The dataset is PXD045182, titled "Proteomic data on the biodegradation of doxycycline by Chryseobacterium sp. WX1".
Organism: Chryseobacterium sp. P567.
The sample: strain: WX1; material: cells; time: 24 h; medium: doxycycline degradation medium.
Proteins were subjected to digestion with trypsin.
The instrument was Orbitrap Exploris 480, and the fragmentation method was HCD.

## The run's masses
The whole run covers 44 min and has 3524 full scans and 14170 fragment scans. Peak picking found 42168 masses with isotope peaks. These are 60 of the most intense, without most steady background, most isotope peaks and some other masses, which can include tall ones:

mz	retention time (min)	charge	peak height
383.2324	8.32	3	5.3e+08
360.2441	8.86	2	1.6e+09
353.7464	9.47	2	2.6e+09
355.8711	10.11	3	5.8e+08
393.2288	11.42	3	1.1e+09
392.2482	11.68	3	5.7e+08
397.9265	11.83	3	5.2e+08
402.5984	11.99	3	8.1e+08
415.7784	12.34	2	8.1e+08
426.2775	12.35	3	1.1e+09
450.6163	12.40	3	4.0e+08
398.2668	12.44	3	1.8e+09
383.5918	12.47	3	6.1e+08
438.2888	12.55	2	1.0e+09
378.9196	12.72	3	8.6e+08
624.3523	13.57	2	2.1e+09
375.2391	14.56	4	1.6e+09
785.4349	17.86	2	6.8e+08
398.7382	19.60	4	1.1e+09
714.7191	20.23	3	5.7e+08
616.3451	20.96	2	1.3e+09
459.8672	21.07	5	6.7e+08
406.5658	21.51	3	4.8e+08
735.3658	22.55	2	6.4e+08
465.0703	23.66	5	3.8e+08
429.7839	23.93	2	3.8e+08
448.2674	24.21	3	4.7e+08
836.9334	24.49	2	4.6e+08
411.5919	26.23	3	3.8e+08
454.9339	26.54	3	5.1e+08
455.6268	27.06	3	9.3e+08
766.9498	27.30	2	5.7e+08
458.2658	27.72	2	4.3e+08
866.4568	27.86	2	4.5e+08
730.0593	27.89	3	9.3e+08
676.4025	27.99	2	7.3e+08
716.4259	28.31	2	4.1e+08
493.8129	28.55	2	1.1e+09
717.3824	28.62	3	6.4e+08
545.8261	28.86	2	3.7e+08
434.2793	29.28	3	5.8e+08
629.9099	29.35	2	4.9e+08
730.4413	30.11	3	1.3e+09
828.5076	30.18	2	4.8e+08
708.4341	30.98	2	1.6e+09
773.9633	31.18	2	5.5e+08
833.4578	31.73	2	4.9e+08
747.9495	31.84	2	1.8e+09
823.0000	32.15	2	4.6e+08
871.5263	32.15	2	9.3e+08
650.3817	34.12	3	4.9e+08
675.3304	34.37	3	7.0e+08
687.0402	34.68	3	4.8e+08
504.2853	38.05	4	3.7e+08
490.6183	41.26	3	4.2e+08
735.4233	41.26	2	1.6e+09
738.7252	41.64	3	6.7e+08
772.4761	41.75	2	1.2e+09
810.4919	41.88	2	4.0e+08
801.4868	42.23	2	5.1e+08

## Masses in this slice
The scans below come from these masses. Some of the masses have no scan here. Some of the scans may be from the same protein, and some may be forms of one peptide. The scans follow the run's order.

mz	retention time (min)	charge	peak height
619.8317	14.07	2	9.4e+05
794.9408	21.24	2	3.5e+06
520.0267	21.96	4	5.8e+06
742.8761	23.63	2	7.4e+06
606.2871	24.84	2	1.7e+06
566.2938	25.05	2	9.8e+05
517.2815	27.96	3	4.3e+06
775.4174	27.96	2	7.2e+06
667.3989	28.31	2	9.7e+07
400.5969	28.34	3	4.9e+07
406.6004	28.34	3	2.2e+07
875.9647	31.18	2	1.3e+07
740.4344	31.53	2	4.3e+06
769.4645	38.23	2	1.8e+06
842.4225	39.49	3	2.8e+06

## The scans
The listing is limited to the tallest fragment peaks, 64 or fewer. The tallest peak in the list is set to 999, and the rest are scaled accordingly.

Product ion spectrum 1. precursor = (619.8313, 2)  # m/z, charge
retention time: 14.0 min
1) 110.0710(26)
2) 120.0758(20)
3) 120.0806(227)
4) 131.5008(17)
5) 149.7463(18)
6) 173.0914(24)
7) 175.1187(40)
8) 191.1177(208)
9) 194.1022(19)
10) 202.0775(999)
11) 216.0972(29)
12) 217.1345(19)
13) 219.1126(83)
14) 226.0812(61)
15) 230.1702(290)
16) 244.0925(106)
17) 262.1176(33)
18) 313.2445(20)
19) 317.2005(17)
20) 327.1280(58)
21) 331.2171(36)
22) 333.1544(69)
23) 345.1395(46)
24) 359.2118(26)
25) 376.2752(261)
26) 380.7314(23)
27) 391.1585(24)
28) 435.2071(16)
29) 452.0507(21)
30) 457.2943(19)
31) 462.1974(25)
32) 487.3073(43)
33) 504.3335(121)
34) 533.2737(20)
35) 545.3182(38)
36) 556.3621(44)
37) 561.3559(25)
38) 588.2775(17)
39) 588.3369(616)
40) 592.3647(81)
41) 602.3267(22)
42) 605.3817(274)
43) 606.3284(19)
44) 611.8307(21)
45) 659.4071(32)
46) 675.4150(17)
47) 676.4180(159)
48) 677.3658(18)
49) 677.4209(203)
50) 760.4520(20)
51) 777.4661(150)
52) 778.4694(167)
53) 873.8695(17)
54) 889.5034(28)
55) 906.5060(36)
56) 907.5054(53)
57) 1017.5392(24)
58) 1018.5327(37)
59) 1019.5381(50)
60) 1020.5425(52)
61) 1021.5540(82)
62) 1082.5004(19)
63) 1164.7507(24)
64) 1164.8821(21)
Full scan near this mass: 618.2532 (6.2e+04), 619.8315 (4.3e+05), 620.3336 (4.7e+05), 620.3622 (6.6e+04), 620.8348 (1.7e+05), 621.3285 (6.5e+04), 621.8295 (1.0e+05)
Top candidate: AFNETATQK(tmt)
Confidence: 99%
Next best: none close
Peaks accounted for: y1 at 376.2752 | y2 at 504.3335 | y3 at 605.3817 | y4 at 676.4180 | y5 at 777.4661 | y6 at 906.5060 | y7 at 1020.5425 | b2 at 219.1126 | b3 at 333.1544 | b4 at 462.1974 | y2-NH3 at 487.3073 | a2 at 191.1177 | int. NET-H2O at 327.1280 | int. NET at 345.1395 | int. FNE at 391.1585 | imm(F) at 120.0806 | intact tag at 230.1702

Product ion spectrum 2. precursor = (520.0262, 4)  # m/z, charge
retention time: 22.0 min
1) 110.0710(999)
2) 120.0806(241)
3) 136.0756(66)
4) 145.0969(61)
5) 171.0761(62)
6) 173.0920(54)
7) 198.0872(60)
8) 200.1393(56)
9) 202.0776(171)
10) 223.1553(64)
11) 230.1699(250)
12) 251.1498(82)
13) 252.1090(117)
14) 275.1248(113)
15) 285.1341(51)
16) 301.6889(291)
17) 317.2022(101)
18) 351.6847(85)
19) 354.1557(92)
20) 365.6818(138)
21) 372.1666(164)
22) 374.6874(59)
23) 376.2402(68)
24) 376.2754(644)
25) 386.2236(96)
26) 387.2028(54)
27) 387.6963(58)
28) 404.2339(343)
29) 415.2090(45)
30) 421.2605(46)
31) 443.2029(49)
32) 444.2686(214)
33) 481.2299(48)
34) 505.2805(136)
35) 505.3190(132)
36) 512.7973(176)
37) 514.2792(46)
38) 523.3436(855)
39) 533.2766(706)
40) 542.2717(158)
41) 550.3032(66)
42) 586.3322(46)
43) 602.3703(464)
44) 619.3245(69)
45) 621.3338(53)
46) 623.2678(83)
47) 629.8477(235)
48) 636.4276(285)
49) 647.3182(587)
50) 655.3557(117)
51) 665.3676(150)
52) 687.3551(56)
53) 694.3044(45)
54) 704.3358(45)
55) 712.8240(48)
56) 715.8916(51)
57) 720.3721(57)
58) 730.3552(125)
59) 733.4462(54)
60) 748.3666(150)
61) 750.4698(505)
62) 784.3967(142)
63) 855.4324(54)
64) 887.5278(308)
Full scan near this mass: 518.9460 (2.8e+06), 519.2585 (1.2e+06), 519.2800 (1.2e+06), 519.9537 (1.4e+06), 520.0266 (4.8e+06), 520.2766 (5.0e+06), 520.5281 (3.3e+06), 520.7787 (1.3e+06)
Top candidate: (tmt)-SSENTASFHHNIFK(tmt)
Confidence: 99%
Next best: none close
Peaks accounted for: y1 at 376.2754 | y2 at 523.3436 | y3 at 636.4276 | y4 at 750.4698 | y5 at 887.5278 | y5++ at 444.2686 | y6++ at 512.7973 | y7++ at 586.3322 | y8++ at 629.8477 | y9++ at 665.3676 | y10++ at 715.8916 | b1 at 317.2022 | b2 at 404.2339 | b3 at 533.2766 | b4 at 647.3182 | b5 at 748.3666 | b11+++ at 481.2299 | y4-NH3 at 733.4462 | y8-NH3++ at 621.3338 | b2-H2O at 386.2236 | b5-H2O at 730.3552 | b11-NH3++ at 712.8240 | a2 at 376.2402 | a3 at 505.2805 | a4 at 619.3245 | a5 at 720.3721 | int. TA-CO at 145.0969 | int. TA at 173.0920 | int. HN at 252.1090 | int. HH at 275.1248 | int. FH at 285.1341 | int. SFH-H2O at 354.1557 | int. SFH at 372.1666 | int. ASFH at 443.2029 | imm(H) at 110.0710 | imm(F) at 120.0806 | intact tag at 230.1699

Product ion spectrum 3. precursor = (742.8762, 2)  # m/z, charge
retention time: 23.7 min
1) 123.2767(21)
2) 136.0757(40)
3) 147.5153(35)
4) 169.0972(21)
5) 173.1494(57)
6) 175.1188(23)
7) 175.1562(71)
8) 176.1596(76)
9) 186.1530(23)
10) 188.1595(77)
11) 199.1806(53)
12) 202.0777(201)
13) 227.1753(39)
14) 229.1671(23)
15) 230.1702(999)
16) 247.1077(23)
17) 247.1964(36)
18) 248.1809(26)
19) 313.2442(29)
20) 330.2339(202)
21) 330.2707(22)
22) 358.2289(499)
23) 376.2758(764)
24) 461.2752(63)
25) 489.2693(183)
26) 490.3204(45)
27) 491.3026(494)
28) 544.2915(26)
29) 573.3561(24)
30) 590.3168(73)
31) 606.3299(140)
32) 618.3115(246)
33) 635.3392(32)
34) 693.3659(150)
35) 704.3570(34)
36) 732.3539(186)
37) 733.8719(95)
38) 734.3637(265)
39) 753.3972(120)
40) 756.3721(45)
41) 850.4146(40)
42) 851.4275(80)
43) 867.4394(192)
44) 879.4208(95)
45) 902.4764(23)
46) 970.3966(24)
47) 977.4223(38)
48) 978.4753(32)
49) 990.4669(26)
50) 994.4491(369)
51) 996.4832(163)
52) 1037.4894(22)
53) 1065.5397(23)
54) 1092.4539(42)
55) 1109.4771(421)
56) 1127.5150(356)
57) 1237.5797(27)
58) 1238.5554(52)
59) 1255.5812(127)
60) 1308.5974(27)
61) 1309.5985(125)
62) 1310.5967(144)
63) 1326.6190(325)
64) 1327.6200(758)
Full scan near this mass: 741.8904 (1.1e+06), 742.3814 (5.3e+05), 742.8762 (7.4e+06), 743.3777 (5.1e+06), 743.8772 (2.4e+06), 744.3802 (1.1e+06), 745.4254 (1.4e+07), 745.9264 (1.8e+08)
Top candidate: (tmt)-QMENFDDK(tmt)
Confidence: 99%
Next best: none close
Peaks accounted for: y1 at 376.2758 | y2 at 491.3026 | y3 at 606.3299 | y4 at 753.3972 | y5 at 867.4394 | y6 at 996.4832 | y7 at 1127.5150 | b1 at 358.2289 | b2 at 489.2693 | b3 at 618.3115 | b4 at 732.3539 | b5 at 879.4208 | b6 at 994.4491 | b7 at 1109.4771 | y5-NH3 at 850.4146 | y6-H2O at 978.4753 | b6-NH3 at 977.4223 | b7-NH3 at 1092.4539 | a1 at 330.2339 | a2 at 461.2752 | a3 at 590.3168 | a4 at 704.3570 | a5 at 851.4275 | parent-H2O++ at 733.8719 | parent-NH3++ at 734.3637 | intact tag at 230.1702

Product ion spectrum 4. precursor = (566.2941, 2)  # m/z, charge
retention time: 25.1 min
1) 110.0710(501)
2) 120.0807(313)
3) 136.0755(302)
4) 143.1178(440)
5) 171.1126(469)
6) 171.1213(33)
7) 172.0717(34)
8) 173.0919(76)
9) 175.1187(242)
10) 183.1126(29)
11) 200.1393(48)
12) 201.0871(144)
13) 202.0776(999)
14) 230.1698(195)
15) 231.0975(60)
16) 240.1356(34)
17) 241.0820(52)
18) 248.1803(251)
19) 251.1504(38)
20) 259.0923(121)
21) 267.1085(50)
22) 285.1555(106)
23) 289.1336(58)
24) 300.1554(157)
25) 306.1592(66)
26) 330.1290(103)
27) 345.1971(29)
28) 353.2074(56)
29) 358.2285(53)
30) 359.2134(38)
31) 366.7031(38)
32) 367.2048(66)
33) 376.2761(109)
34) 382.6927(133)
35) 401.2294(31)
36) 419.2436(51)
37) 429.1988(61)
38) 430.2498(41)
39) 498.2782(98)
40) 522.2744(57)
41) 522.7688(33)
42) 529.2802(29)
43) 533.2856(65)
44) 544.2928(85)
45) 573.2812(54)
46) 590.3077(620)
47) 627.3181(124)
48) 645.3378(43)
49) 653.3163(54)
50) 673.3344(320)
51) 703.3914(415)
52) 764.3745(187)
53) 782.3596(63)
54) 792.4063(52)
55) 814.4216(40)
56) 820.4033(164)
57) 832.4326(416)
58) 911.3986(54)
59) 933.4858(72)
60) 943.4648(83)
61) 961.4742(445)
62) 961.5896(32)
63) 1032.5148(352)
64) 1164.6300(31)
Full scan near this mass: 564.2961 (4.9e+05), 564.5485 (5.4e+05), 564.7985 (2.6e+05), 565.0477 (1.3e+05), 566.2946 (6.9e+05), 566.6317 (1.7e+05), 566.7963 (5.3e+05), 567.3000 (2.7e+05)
Top candidate: VAEEIGNLMR
Confidence: 99%
Next best: none close
Peaks accounted for: y1 at 175.1187 | y2 at 306.1592 | y3 at 419.2436 | y4 at 533.2856 | y5 at 590.3077 | y6 at 703.3914 | y7 at 832.4326 | y8 at 961.4742 | y9 at 1032.5148 | b2 at 171.1126 | b3 at 300.1554 | b4 at 429.1988 | y2-NH3 at 289.1336 | y3-H2O at 401.2294 | y5-NH3 at 573.2812 | y7-H2O at 814.4216 | y8-H2O at 943.4648 | a2 at 143.1178 | int. GN at 172.0717 | int. AE-CO at 173.0919 | int. AE at 201.0871 | int. EE-CO at 231.0975 | int. EE-H2O at 241.0820 | int. EE at 259.0923 | int. IGN at 285.1555 | int. AEE at 330.1290

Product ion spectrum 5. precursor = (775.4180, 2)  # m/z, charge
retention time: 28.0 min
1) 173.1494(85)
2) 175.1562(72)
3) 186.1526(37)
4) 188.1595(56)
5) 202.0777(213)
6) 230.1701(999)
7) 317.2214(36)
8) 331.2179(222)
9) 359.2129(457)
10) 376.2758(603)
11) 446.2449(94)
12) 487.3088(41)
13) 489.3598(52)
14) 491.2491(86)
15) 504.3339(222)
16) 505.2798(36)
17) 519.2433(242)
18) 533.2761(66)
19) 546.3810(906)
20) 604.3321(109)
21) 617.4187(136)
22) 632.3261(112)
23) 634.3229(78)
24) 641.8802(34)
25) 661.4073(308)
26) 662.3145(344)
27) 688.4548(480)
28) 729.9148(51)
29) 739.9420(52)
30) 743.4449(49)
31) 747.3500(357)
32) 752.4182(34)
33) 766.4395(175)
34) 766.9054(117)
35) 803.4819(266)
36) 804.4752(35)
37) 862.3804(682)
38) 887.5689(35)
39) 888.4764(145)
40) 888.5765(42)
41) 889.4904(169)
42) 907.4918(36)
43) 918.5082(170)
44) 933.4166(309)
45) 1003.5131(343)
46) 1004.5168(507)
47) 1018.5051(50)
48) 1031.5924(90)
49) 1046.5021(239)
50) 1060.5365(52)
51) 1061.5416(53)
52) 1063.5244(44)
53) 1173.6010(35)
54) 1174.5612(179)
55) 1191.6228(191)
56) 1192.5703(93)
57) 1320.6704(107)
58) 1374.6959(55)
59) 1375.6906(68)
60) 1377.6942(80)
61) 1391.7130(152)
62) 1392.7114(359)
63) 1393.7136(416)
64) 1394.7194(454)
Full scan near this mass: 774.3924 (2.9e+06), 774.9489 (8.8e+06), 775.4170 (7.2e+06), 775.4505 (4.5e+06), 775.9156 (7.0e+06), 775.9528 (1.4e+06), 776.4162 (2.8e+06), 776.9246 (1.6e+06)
Top candidate: (tmt)-EC(cam)IDDALQK(tmt)
Confidence: 99%
Next best: none close
Peaks accounted for: y1 at 376.2758 | y2 at 504.3339 | y3 at 617.4187 | y4 at 688.4548 | y5 at 803.4819 | y6 at 918.5082 | y7 at 1031.5924 | y8 at 1191.6228 | b1 at 359.2129 | b2 at 519.2433 | b3 at 632.3261 | b4 at 747.3500 | b5 at 862.3804 | b6 at 933.4166 | b7 at 1046.5021 | b8 at 1174.5612 | y2-NH3 at 487.3088 | a1 at 331.2179 | a2 at 491.2491 | a3 at 604.3321 | a7 at 1018.5051 | parent-NH3++ at 766.9054 | intact tag at 230.1701

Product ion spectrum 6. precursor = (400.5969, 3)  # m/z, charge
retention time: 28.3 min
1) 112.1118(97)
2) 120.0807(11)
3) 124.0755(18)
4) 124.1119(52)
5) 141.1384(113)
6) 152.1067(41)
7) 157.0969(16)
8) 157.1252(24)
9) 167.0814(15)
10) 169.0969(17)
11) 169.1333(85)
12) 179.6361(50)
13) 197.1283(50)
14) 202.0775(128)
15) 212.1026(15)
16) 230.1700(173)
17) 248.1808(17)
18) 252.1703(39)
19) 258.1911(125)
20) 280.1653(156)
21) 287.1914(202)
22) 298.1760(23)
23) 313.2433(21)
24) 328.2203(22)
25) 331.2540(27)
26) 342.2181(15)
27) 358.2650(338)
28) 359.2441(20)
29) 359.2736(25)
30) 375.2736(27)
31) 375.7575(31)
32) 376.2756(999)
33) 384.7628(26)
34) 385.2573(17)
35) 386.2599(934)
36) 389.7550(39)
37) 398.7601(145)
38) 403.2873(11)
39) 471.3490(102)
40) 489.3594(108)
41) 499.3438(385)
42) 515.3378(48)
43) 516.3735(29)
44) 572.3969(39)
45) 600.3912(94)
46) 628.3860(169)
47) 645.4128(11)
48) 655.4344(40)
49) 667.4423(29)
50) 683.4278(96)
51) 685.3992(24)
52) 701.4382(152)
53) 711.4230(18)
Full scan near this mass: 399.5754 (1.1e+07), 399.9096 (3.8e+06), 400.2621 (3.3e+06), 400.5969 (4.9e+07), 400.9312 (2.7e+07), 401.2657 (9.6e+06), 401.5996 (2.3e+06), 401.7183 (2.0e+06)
Top candidate: (tmt)-GVIET(-h2o)IK(tmt)
Confidence: 90%
Next best: none close
Peaks accounted for: y1 at 376.2756 | y2 at 489.3594 | y3 at 572.3969 | y4 at 701.4382 | b1 at 287.1914 | b2 at 386.2599 | b3 at 499.3438 | b4 at 628.3860 | b5 at 711.4230 | y4-H2O at 683.4278 | y4-H2O++ at 342.2181 | y5-H2O++ at 398.7601 | a2 at 358.2650 | a3 at 471.3490 | parent++ at 600.3912 | int. T(-h2o)I-CO at 169.1333 | int. T(-h2o)I at 197.1283 | intact tag at 230.1700

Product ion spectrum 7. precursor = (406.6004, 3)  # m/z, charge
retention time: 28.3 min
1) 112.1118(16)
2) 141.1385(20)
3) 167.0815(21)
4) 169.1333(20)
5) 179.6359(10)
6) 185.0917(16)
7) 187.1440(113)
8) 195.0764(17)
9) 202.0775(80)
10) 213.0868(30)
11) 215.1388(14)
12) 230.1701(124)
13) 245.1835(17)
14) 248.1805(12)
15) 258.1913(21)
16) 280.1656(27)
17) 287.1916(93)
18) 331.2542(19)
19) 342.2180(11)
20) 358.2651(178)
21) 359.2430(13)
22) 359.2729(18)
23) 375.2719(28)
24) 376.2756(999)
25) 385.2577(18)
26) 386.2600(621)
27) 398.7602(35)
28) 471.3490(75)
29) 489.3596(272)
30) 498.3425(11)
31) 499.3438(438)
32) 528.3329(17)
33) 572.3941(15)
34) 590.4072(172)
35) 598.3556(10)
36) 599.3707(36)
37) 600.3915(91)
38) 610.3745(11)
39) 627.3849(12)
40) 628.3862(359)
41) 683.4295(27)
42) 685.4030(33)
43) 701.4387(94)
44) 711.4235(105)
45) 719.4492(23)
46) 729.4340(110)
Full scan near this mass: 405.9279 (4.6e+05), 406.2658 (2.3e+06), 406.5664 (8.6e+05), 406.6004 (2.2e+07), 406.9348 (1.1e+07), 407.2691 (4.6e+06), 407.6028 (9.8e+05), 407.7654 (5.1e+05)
Relative to scan 6, this peptide measures about 18.01 Da heavier. Recurring here: that scan's b1, b2, b3, b4, y1 and y2. Shifted by that mass: scan 6's b5 to 729.4340, y3 to 590.4072, y4 to 719.4492.
Top candidate: (tmt)-GVIETIK(tmt)
Confidence: 90%
Next best: none close
Peaks accounted for: y1 at 376.2756 | y2 at 489.3596 | y2++ at 245.1835 | y3 at 590.4072 | y4 at 719.4492 | b1 at 287.1916 | b2 at 386.2600 | b3 at 499.3438 | b4 at 628.3862 | b5 at 729.4340 | y3-H2O at 572.3941 | y4-H2O at 701.4387 | b4-H2O at 610.3745 | b5-H2O at 711.4235 | a2 at 358.2651 | a3 at 471.3490 | a4 at 600.3915 | int. TI-CO at 187.1440 | int. TI at 215.1388 | intact tag at 230.1701

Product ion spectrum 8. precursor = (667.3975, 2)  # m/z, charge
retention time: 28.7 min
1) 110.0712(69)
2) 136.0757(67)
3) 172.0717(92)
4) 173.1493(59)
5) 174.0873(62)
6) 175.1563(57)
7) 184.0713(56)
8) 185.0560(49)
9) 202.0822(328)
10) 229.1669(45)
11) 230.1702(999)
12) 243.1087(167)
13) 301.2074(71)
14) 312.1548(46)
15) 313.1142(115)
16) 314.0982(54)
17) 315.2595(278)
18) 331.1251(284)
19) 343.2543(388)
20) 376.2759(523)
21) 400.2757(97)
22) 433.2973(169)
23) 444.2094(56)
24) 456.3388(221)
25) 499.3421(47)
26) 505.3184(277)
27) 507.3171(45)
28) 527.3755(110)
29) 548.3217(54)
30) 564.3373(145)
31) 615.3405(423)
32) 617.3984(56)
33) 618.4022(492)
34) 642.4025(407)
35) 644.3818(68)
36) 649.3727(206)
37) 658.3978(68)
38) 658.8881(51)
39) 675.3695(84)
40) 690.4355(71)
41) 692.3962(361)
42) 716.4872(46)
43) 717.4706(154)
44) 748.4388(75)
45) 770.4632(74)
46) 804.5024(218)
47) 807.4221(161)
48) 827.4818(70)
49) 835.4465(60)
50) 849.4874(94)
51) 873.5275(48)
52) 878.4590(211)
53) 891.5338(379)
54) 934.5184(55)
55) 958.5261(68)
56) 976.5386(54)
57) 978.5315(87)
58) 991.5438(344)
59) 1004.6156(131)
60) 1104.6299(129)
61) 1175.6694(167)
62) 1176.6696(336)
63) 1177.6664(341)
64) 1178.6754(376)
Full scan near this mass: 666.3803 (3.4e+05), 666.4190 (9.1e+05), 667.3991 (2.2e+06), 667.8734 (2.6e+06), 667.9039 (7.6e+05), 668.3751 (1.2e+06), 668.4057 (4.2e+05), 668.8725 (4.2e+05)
Top candidate: (tmt)-ILADQGMK(tmt)
Confidence: 99%
Next best: none close
Peaks accounted for: y1 at 376.2759 | y2 at 507.3171 | y3 at 564.3373 | y4 at 692.3962 | y5 at 807.4221 | y6 at 878.4590 | y7 at 991.5438 | b1 at 343.2543 | b2 at 456.3388 | b3 at 527.3755 | b4 at 642.4025 | b5 at 770.4632 | b6 at 827.4818 | b7 at 958.5261 | y4-NH3 at 675.3695 | a1 at 315.2595 | parent-H2O++ at 658.3978 | parent-NH3++ at 658.8881 | intact tag at 230.1702

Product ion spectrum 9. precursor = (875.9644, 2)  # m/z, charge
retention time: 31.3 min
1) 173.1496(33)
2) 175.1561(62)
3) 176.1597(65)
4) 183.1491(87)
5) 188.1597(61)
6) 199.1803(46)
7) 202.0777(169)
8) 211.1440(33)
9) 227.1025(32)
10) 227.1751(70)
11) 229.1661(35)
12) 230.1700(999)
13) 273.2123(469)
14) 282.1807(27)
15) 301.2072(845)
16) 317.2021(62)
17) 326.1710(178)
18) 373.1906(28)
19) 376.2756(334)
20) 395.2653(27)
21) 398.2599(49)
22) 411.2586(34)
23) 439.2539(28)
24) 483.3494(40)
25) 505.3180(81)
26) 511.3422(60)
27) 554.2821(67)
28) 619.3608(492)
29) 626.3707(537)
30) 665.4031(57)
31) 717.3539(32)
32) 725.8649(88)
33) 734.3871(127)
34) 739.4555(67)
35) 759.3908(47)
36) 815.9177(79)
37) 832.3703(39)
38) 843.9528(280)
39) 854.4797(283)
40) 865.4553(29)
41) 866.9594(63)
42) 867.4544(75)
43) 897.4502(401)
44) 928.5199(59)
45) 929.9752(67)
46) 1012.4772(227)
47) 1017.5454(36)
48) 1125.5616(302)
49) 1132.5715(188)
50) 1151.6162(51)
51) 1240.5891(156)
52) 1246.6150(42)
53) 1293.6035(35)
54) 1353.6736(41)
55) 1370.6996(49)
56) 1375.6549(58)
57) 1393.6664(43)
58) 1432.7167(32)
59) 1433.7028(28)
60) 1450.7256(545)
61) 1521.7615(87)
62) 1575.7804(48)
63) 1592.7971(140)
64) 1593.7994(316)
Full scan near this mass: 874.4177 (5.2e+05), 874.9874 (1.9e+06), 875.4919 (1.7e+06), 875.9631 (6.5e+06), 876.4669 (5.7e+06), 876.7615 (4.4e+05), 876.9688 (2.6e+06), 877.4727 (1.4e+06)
Top candidate: (tmt)-APLDIDYDNEK(tmt)
Confidence: 99%
Next best: none close
Peaks accounted for: y1 at 376.2756 | y2 at 505.3180 | y3 at 619.3608 | y4 at 734.3871 | y5 at 897.4502 | y6 at 1012.4772 | y7 at 1125.5616 | y8 at 1240.5891 | y9 at 1353.6736 | y10 at 1450.7256 | y10++ at 725.8649 | b1 at 301.2072 | b2 at 398.2599 | b3 at 511.3422 | b4 at 626.3707 | b5 at 739.4555 | b6 at 854.4797 | b7 at 1017.5454 | b8 at 1132.5715 | b9 at 1246.6150 | b10 at 1375.6549 | y7-H2O++ at 554.2821 | y10-H2O at 1432.7167 | y10-NH3 at 1433.7028 | a1 at 273.2123 | a3 at 483.3494 | parent-H2O++ at 866.9594 | parent-NH3++ at 867.4544 | int. PL-CO at 183.1491 | int. PL at 211.1440 | int. PLD at 326.1710 | int. PLDI at 439.2539 | intact tag at 230.1700

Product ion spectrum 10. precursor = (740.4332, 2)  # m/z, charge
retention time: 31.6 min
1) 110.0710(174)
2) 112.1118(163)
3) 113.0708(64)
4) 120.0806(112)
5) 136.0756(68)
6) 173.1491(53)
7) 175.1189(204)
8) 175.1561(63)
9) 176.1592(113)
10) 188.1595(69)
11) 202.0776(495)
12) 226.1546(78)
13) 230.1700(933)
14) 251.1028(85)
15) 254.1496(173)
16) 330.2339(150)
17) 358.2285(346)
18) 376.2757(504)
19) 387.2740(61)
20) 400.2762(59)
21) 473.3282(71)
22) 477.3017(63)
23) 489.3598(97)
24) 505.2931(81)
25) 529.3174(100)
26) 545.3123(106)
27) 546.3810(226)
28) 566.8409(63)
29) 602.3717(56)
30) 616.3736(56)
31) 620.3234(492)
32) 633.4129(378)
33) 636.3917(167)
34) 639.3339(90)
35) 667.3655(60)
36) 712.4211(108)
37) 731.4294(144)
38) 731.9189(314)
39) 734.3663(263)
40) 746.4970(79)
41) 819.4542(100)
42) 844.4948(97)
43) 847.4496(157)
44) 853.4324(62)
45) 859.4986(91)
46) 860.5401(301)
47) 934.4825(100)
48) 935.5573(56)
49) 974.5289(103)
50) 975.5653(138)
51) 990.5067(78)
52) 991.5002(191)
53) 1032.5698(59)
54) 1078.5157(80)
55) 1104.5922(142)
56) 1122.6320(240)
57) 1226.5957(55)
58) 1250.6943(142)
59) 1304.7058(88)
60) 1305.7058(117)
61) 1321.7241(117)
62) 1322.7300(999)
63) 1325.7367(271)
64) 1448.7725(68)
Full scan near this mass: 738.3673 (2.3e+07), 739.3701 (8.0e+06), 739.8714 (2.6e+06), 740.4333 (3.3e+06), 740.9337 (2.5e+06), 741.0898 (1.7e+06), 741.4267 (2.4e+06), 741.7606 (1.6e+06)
Top candidate: (tmt)-QFDNISGLK(tmt)
Confidence: 99%
Next best: none close
Peaks accounted for: y1 at 376.2757 | y2 at 489.3598 | y3 at 546.3810 | y4 at 633.4129 | y5 at 746.4970 | y6 at 860.5401 | y7 at 975.5653 | y8 at 1122.6320 | b1 at 358.2285 | b2 at 505.2931 | b3 at 620.3234 | b4 at 734.3663 | b5 at 847.4496 | b6 at 934.4825 | b7 at 991.5002 | b8 at 1104.5922 | a1 at 330.2339 | a2 at 477.3017 | a5 at 819.4542 | parent-H2O++ at 731.4294 | parent-NH3++ at 731.9189 | imm(F) at 120.0806 | intact tag at 230.1700

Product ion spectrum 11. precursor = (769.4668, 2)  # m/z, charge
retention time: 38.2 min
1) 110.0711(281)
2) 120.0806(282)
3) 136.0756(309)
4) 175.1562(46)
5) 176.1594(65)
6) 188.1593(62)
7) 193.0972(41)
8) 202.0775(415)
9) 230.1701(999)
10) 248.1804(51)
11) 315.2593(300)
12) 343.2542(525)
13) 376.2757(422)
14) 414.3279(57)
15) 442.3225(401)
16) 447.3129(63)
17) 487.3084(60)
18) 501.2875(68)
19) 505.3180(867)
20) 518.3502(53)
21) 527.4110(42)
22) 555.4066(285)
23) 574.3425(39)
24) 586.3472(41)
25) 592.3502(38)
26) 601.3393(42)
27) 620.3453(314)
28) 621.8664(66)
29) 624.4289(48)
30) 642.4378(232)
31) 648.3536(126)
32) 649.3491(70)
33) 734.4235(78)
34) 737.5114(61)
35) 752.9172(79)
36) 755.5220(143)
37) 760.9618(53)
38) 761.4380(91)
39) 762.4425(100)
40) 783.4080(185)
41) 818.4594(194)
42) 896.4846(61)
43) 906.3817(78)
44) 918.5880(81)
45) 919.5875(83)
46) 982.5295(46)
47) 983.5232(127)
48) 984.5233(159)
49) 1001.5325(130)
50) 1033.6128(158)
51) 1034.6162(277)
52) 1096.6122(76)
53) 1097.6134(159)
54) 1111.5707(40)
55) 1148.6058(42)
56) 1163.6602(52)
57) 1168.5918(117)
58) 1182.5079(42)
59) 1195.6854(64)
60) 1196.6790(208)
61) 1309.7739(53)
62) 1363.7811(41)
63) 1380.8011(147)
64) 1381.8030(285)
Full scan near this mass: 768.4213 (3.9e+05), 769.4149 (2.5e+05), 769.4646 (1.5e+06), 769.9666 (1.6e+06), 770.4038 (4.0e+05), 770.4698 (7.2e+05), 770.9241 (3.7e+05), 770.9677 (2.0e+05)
Top candidate: (tmt)-IVLSLYN(deam)EK(tmt)
Confidence: 99%
Next best: none close
Peaks accounted for: y1 at 376.2757 | y2 at 505.3180 | y3 at 620.3453 | y4 at 783.4080 | y5 at 896.4846 | y6 at 983.5232 | y7 at 1096.6122 | y8 at 1195.6854 | b1 at 343.2542 | b2 at 442.3225 | b3 at 555.4066 | b4 at 642.4378 | b5 at 755.5220 | b6 at 918.5880 | b7 at 1033.6128 | y2-H2O at 487.3084 | b4-H2O at 624.4289 | b5-H2O at 737.5114 | a1 at 315.2593 | a2 at 414.3279 | a3 at 527.4110 | imm(Y) at 136.0756 | intact tag at 230.1701 | b6 isotope at 919.5875

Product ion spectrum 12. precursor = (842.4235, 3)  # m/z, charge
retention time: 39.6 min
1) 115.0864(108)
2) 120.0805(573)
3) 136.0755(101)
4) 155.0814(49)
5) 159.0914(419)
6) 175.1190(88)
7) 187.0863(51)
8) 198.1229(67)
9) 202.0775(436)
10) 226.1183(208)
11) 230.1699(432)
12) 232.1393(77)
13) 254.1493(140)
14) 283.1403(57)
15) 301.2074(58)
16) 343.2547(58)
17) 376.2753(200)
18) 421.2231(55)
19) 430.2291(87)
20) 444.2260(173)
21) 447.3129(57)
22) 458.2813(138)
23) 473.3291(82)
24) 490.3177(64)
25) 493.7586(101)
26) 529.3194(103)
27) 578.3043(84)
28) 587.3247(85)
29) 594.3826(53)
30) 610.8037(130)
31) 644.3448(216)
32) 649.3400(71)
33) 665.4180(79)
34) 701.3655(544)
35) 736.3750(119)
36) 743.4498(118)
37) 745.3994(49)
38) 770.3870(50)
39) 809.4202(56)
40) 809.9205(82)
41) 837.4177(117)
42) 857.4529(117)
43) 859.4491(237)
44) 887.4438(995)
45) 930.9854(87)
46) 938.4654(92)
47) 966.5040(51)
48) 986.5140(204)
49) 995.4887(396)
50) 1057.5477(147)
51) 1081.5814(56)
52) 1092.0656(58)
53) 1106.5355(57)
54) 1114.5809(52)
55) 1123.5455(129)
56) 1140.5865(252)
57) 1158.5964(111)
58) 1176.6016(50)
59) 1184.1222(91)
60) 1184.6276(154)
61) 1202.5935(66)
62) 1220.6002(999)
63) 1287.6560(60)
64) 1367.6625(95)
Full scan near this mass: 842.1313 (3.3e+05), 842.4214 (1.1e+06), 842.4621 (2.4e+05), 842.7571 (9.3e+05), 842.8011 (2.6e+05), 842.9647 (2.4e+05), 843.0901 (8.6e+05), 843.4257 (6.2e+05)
Top candidate: (tmt)-ALDN(deam)GWVATFPQGTTSAFAQGR
Confidence: 99%
Next best: none close
Peaks accounted for: y1 at 175.1190 | y2 at 232.1393 | y5 at 578.3043 | y6 at 649.3400 | y7 at 736.3750 | y8 at 837.4177 | y9 at 938.4654 | y10 at 995.4887 | y11 at 1123.5455 | y12 at 1220.6002 | y12++ at 610.8037 | y13 at 1367.6625 | y15++ at 770.3870 | b1 at 301.2074 | b3 at 529.3194 | b4 at 644.3448 | b5 at 701.3655 | b6 at 887.4438 | b7 at 986.5140 | b8 at 1057.5477 | b9 at 1158.5964 | y12-H2O at 1202.5935 | b9-H2O at 1140.5865 | b10-H2O at 1287.6560 | a6 at 859.4491 | int. PQ-CO at 198.1229 | int. PQ at 226.1183 | int. PQG at 283.1403 | imm(F) at 120.0805 | imm(W) at 159.0914 | intact tag at 230.1699

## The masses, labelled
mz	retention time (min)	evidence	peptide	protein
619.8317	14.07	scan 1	AFNETATQK(tmt)	a variant or close relative of starch synthase (A0A1Z3W8G6)
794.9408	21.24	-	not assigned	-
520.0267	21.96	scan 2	(tmt)-SSENTASFHHNIFK(tmt)	NADP-dependent glyceraldehyde-3-phosphate dehydrogenase (A0A411DMF2)
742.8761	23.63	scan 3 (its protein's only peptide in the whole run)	(tmt)-QMENFDDK(tmt)	mraZ (rests on one peptide)
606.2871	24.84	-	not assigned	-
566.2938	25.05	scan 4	VAEEIGNLMR	DNA repair protein RecN (A0AAD0Z149)
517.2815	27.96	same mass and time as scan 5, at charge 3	(tmt)-EC(cam)IDDALQK(tmt)	NADP-dependent glyceraldehyde-3-phosphate dehydrogenase (A0A411DMF2)
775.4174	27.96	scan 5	(tmt)-EC(cam)IDDALQK(tmt)	NADP-dependent glyceraldehyde-3-phosphate dehydrogenase (A0A411DMF2)
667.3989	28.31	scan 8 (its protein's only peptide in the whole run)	(tmt)-ILADQGMK(tmt)	GNAT family N-acetyltransferase (A0AAD0YS47) (rests on one peptide)
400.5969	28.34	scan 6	(tmt)-GVIET(-h2o)IK(tmt)	starch synthase (A0A1Z3W8G6)
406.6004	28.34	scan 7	(tmt)-GVIETIK(tmt)	starch synthase (A0A1Z3W8G6)
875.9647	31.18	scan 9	(tmt)-APLDIDYDNEK(tmt)	1-acyl-sn-glycerol-3-phosphate acyltransferase (A0AAD0YX03)
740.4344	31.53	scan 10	(tmt)-QFDNISGLK(tmt)	a variant or close relative of starch synthase (A0A1Z3W8G6)
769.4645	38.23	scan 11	(tmt)-IVLSLYN(deam)EK(tmt)	starch synthase (A0A1Z3W8G6)
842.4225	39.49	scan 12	(tmt)-ALDN(deam)GWVATFPQGTTSAFAQGR	1-acyl-sn-glycerol-3-phosphate acyltransferase (A0AAD0YX03)

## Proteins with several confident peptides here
- Scans 1, 6, 7, 10 and 11: 4 peptides of starch synthase (EG352_19730, A0A1Z3W8G6, Chryseobacterium indologenes) or of its close relatives.
- Scans 2 and 5: 2 peptides of NADP-dependent glyceraldehyde-3-phosphate dehydrogenase (EU348_10230, A0A411DMF2, Chryseobacterium indologenes). These scans cover residues 2-15 and 375-383 of its 543 residues.
- Scans 9 and 12: 2 peptides of 1-acyl-sn-glycerol-3-phosphate acyltransferase (EG352_20405, A0AAD0YX03, Chryseobacterium indologenes). These scans cover residues 151-172 and 218-228 of its 268 residues.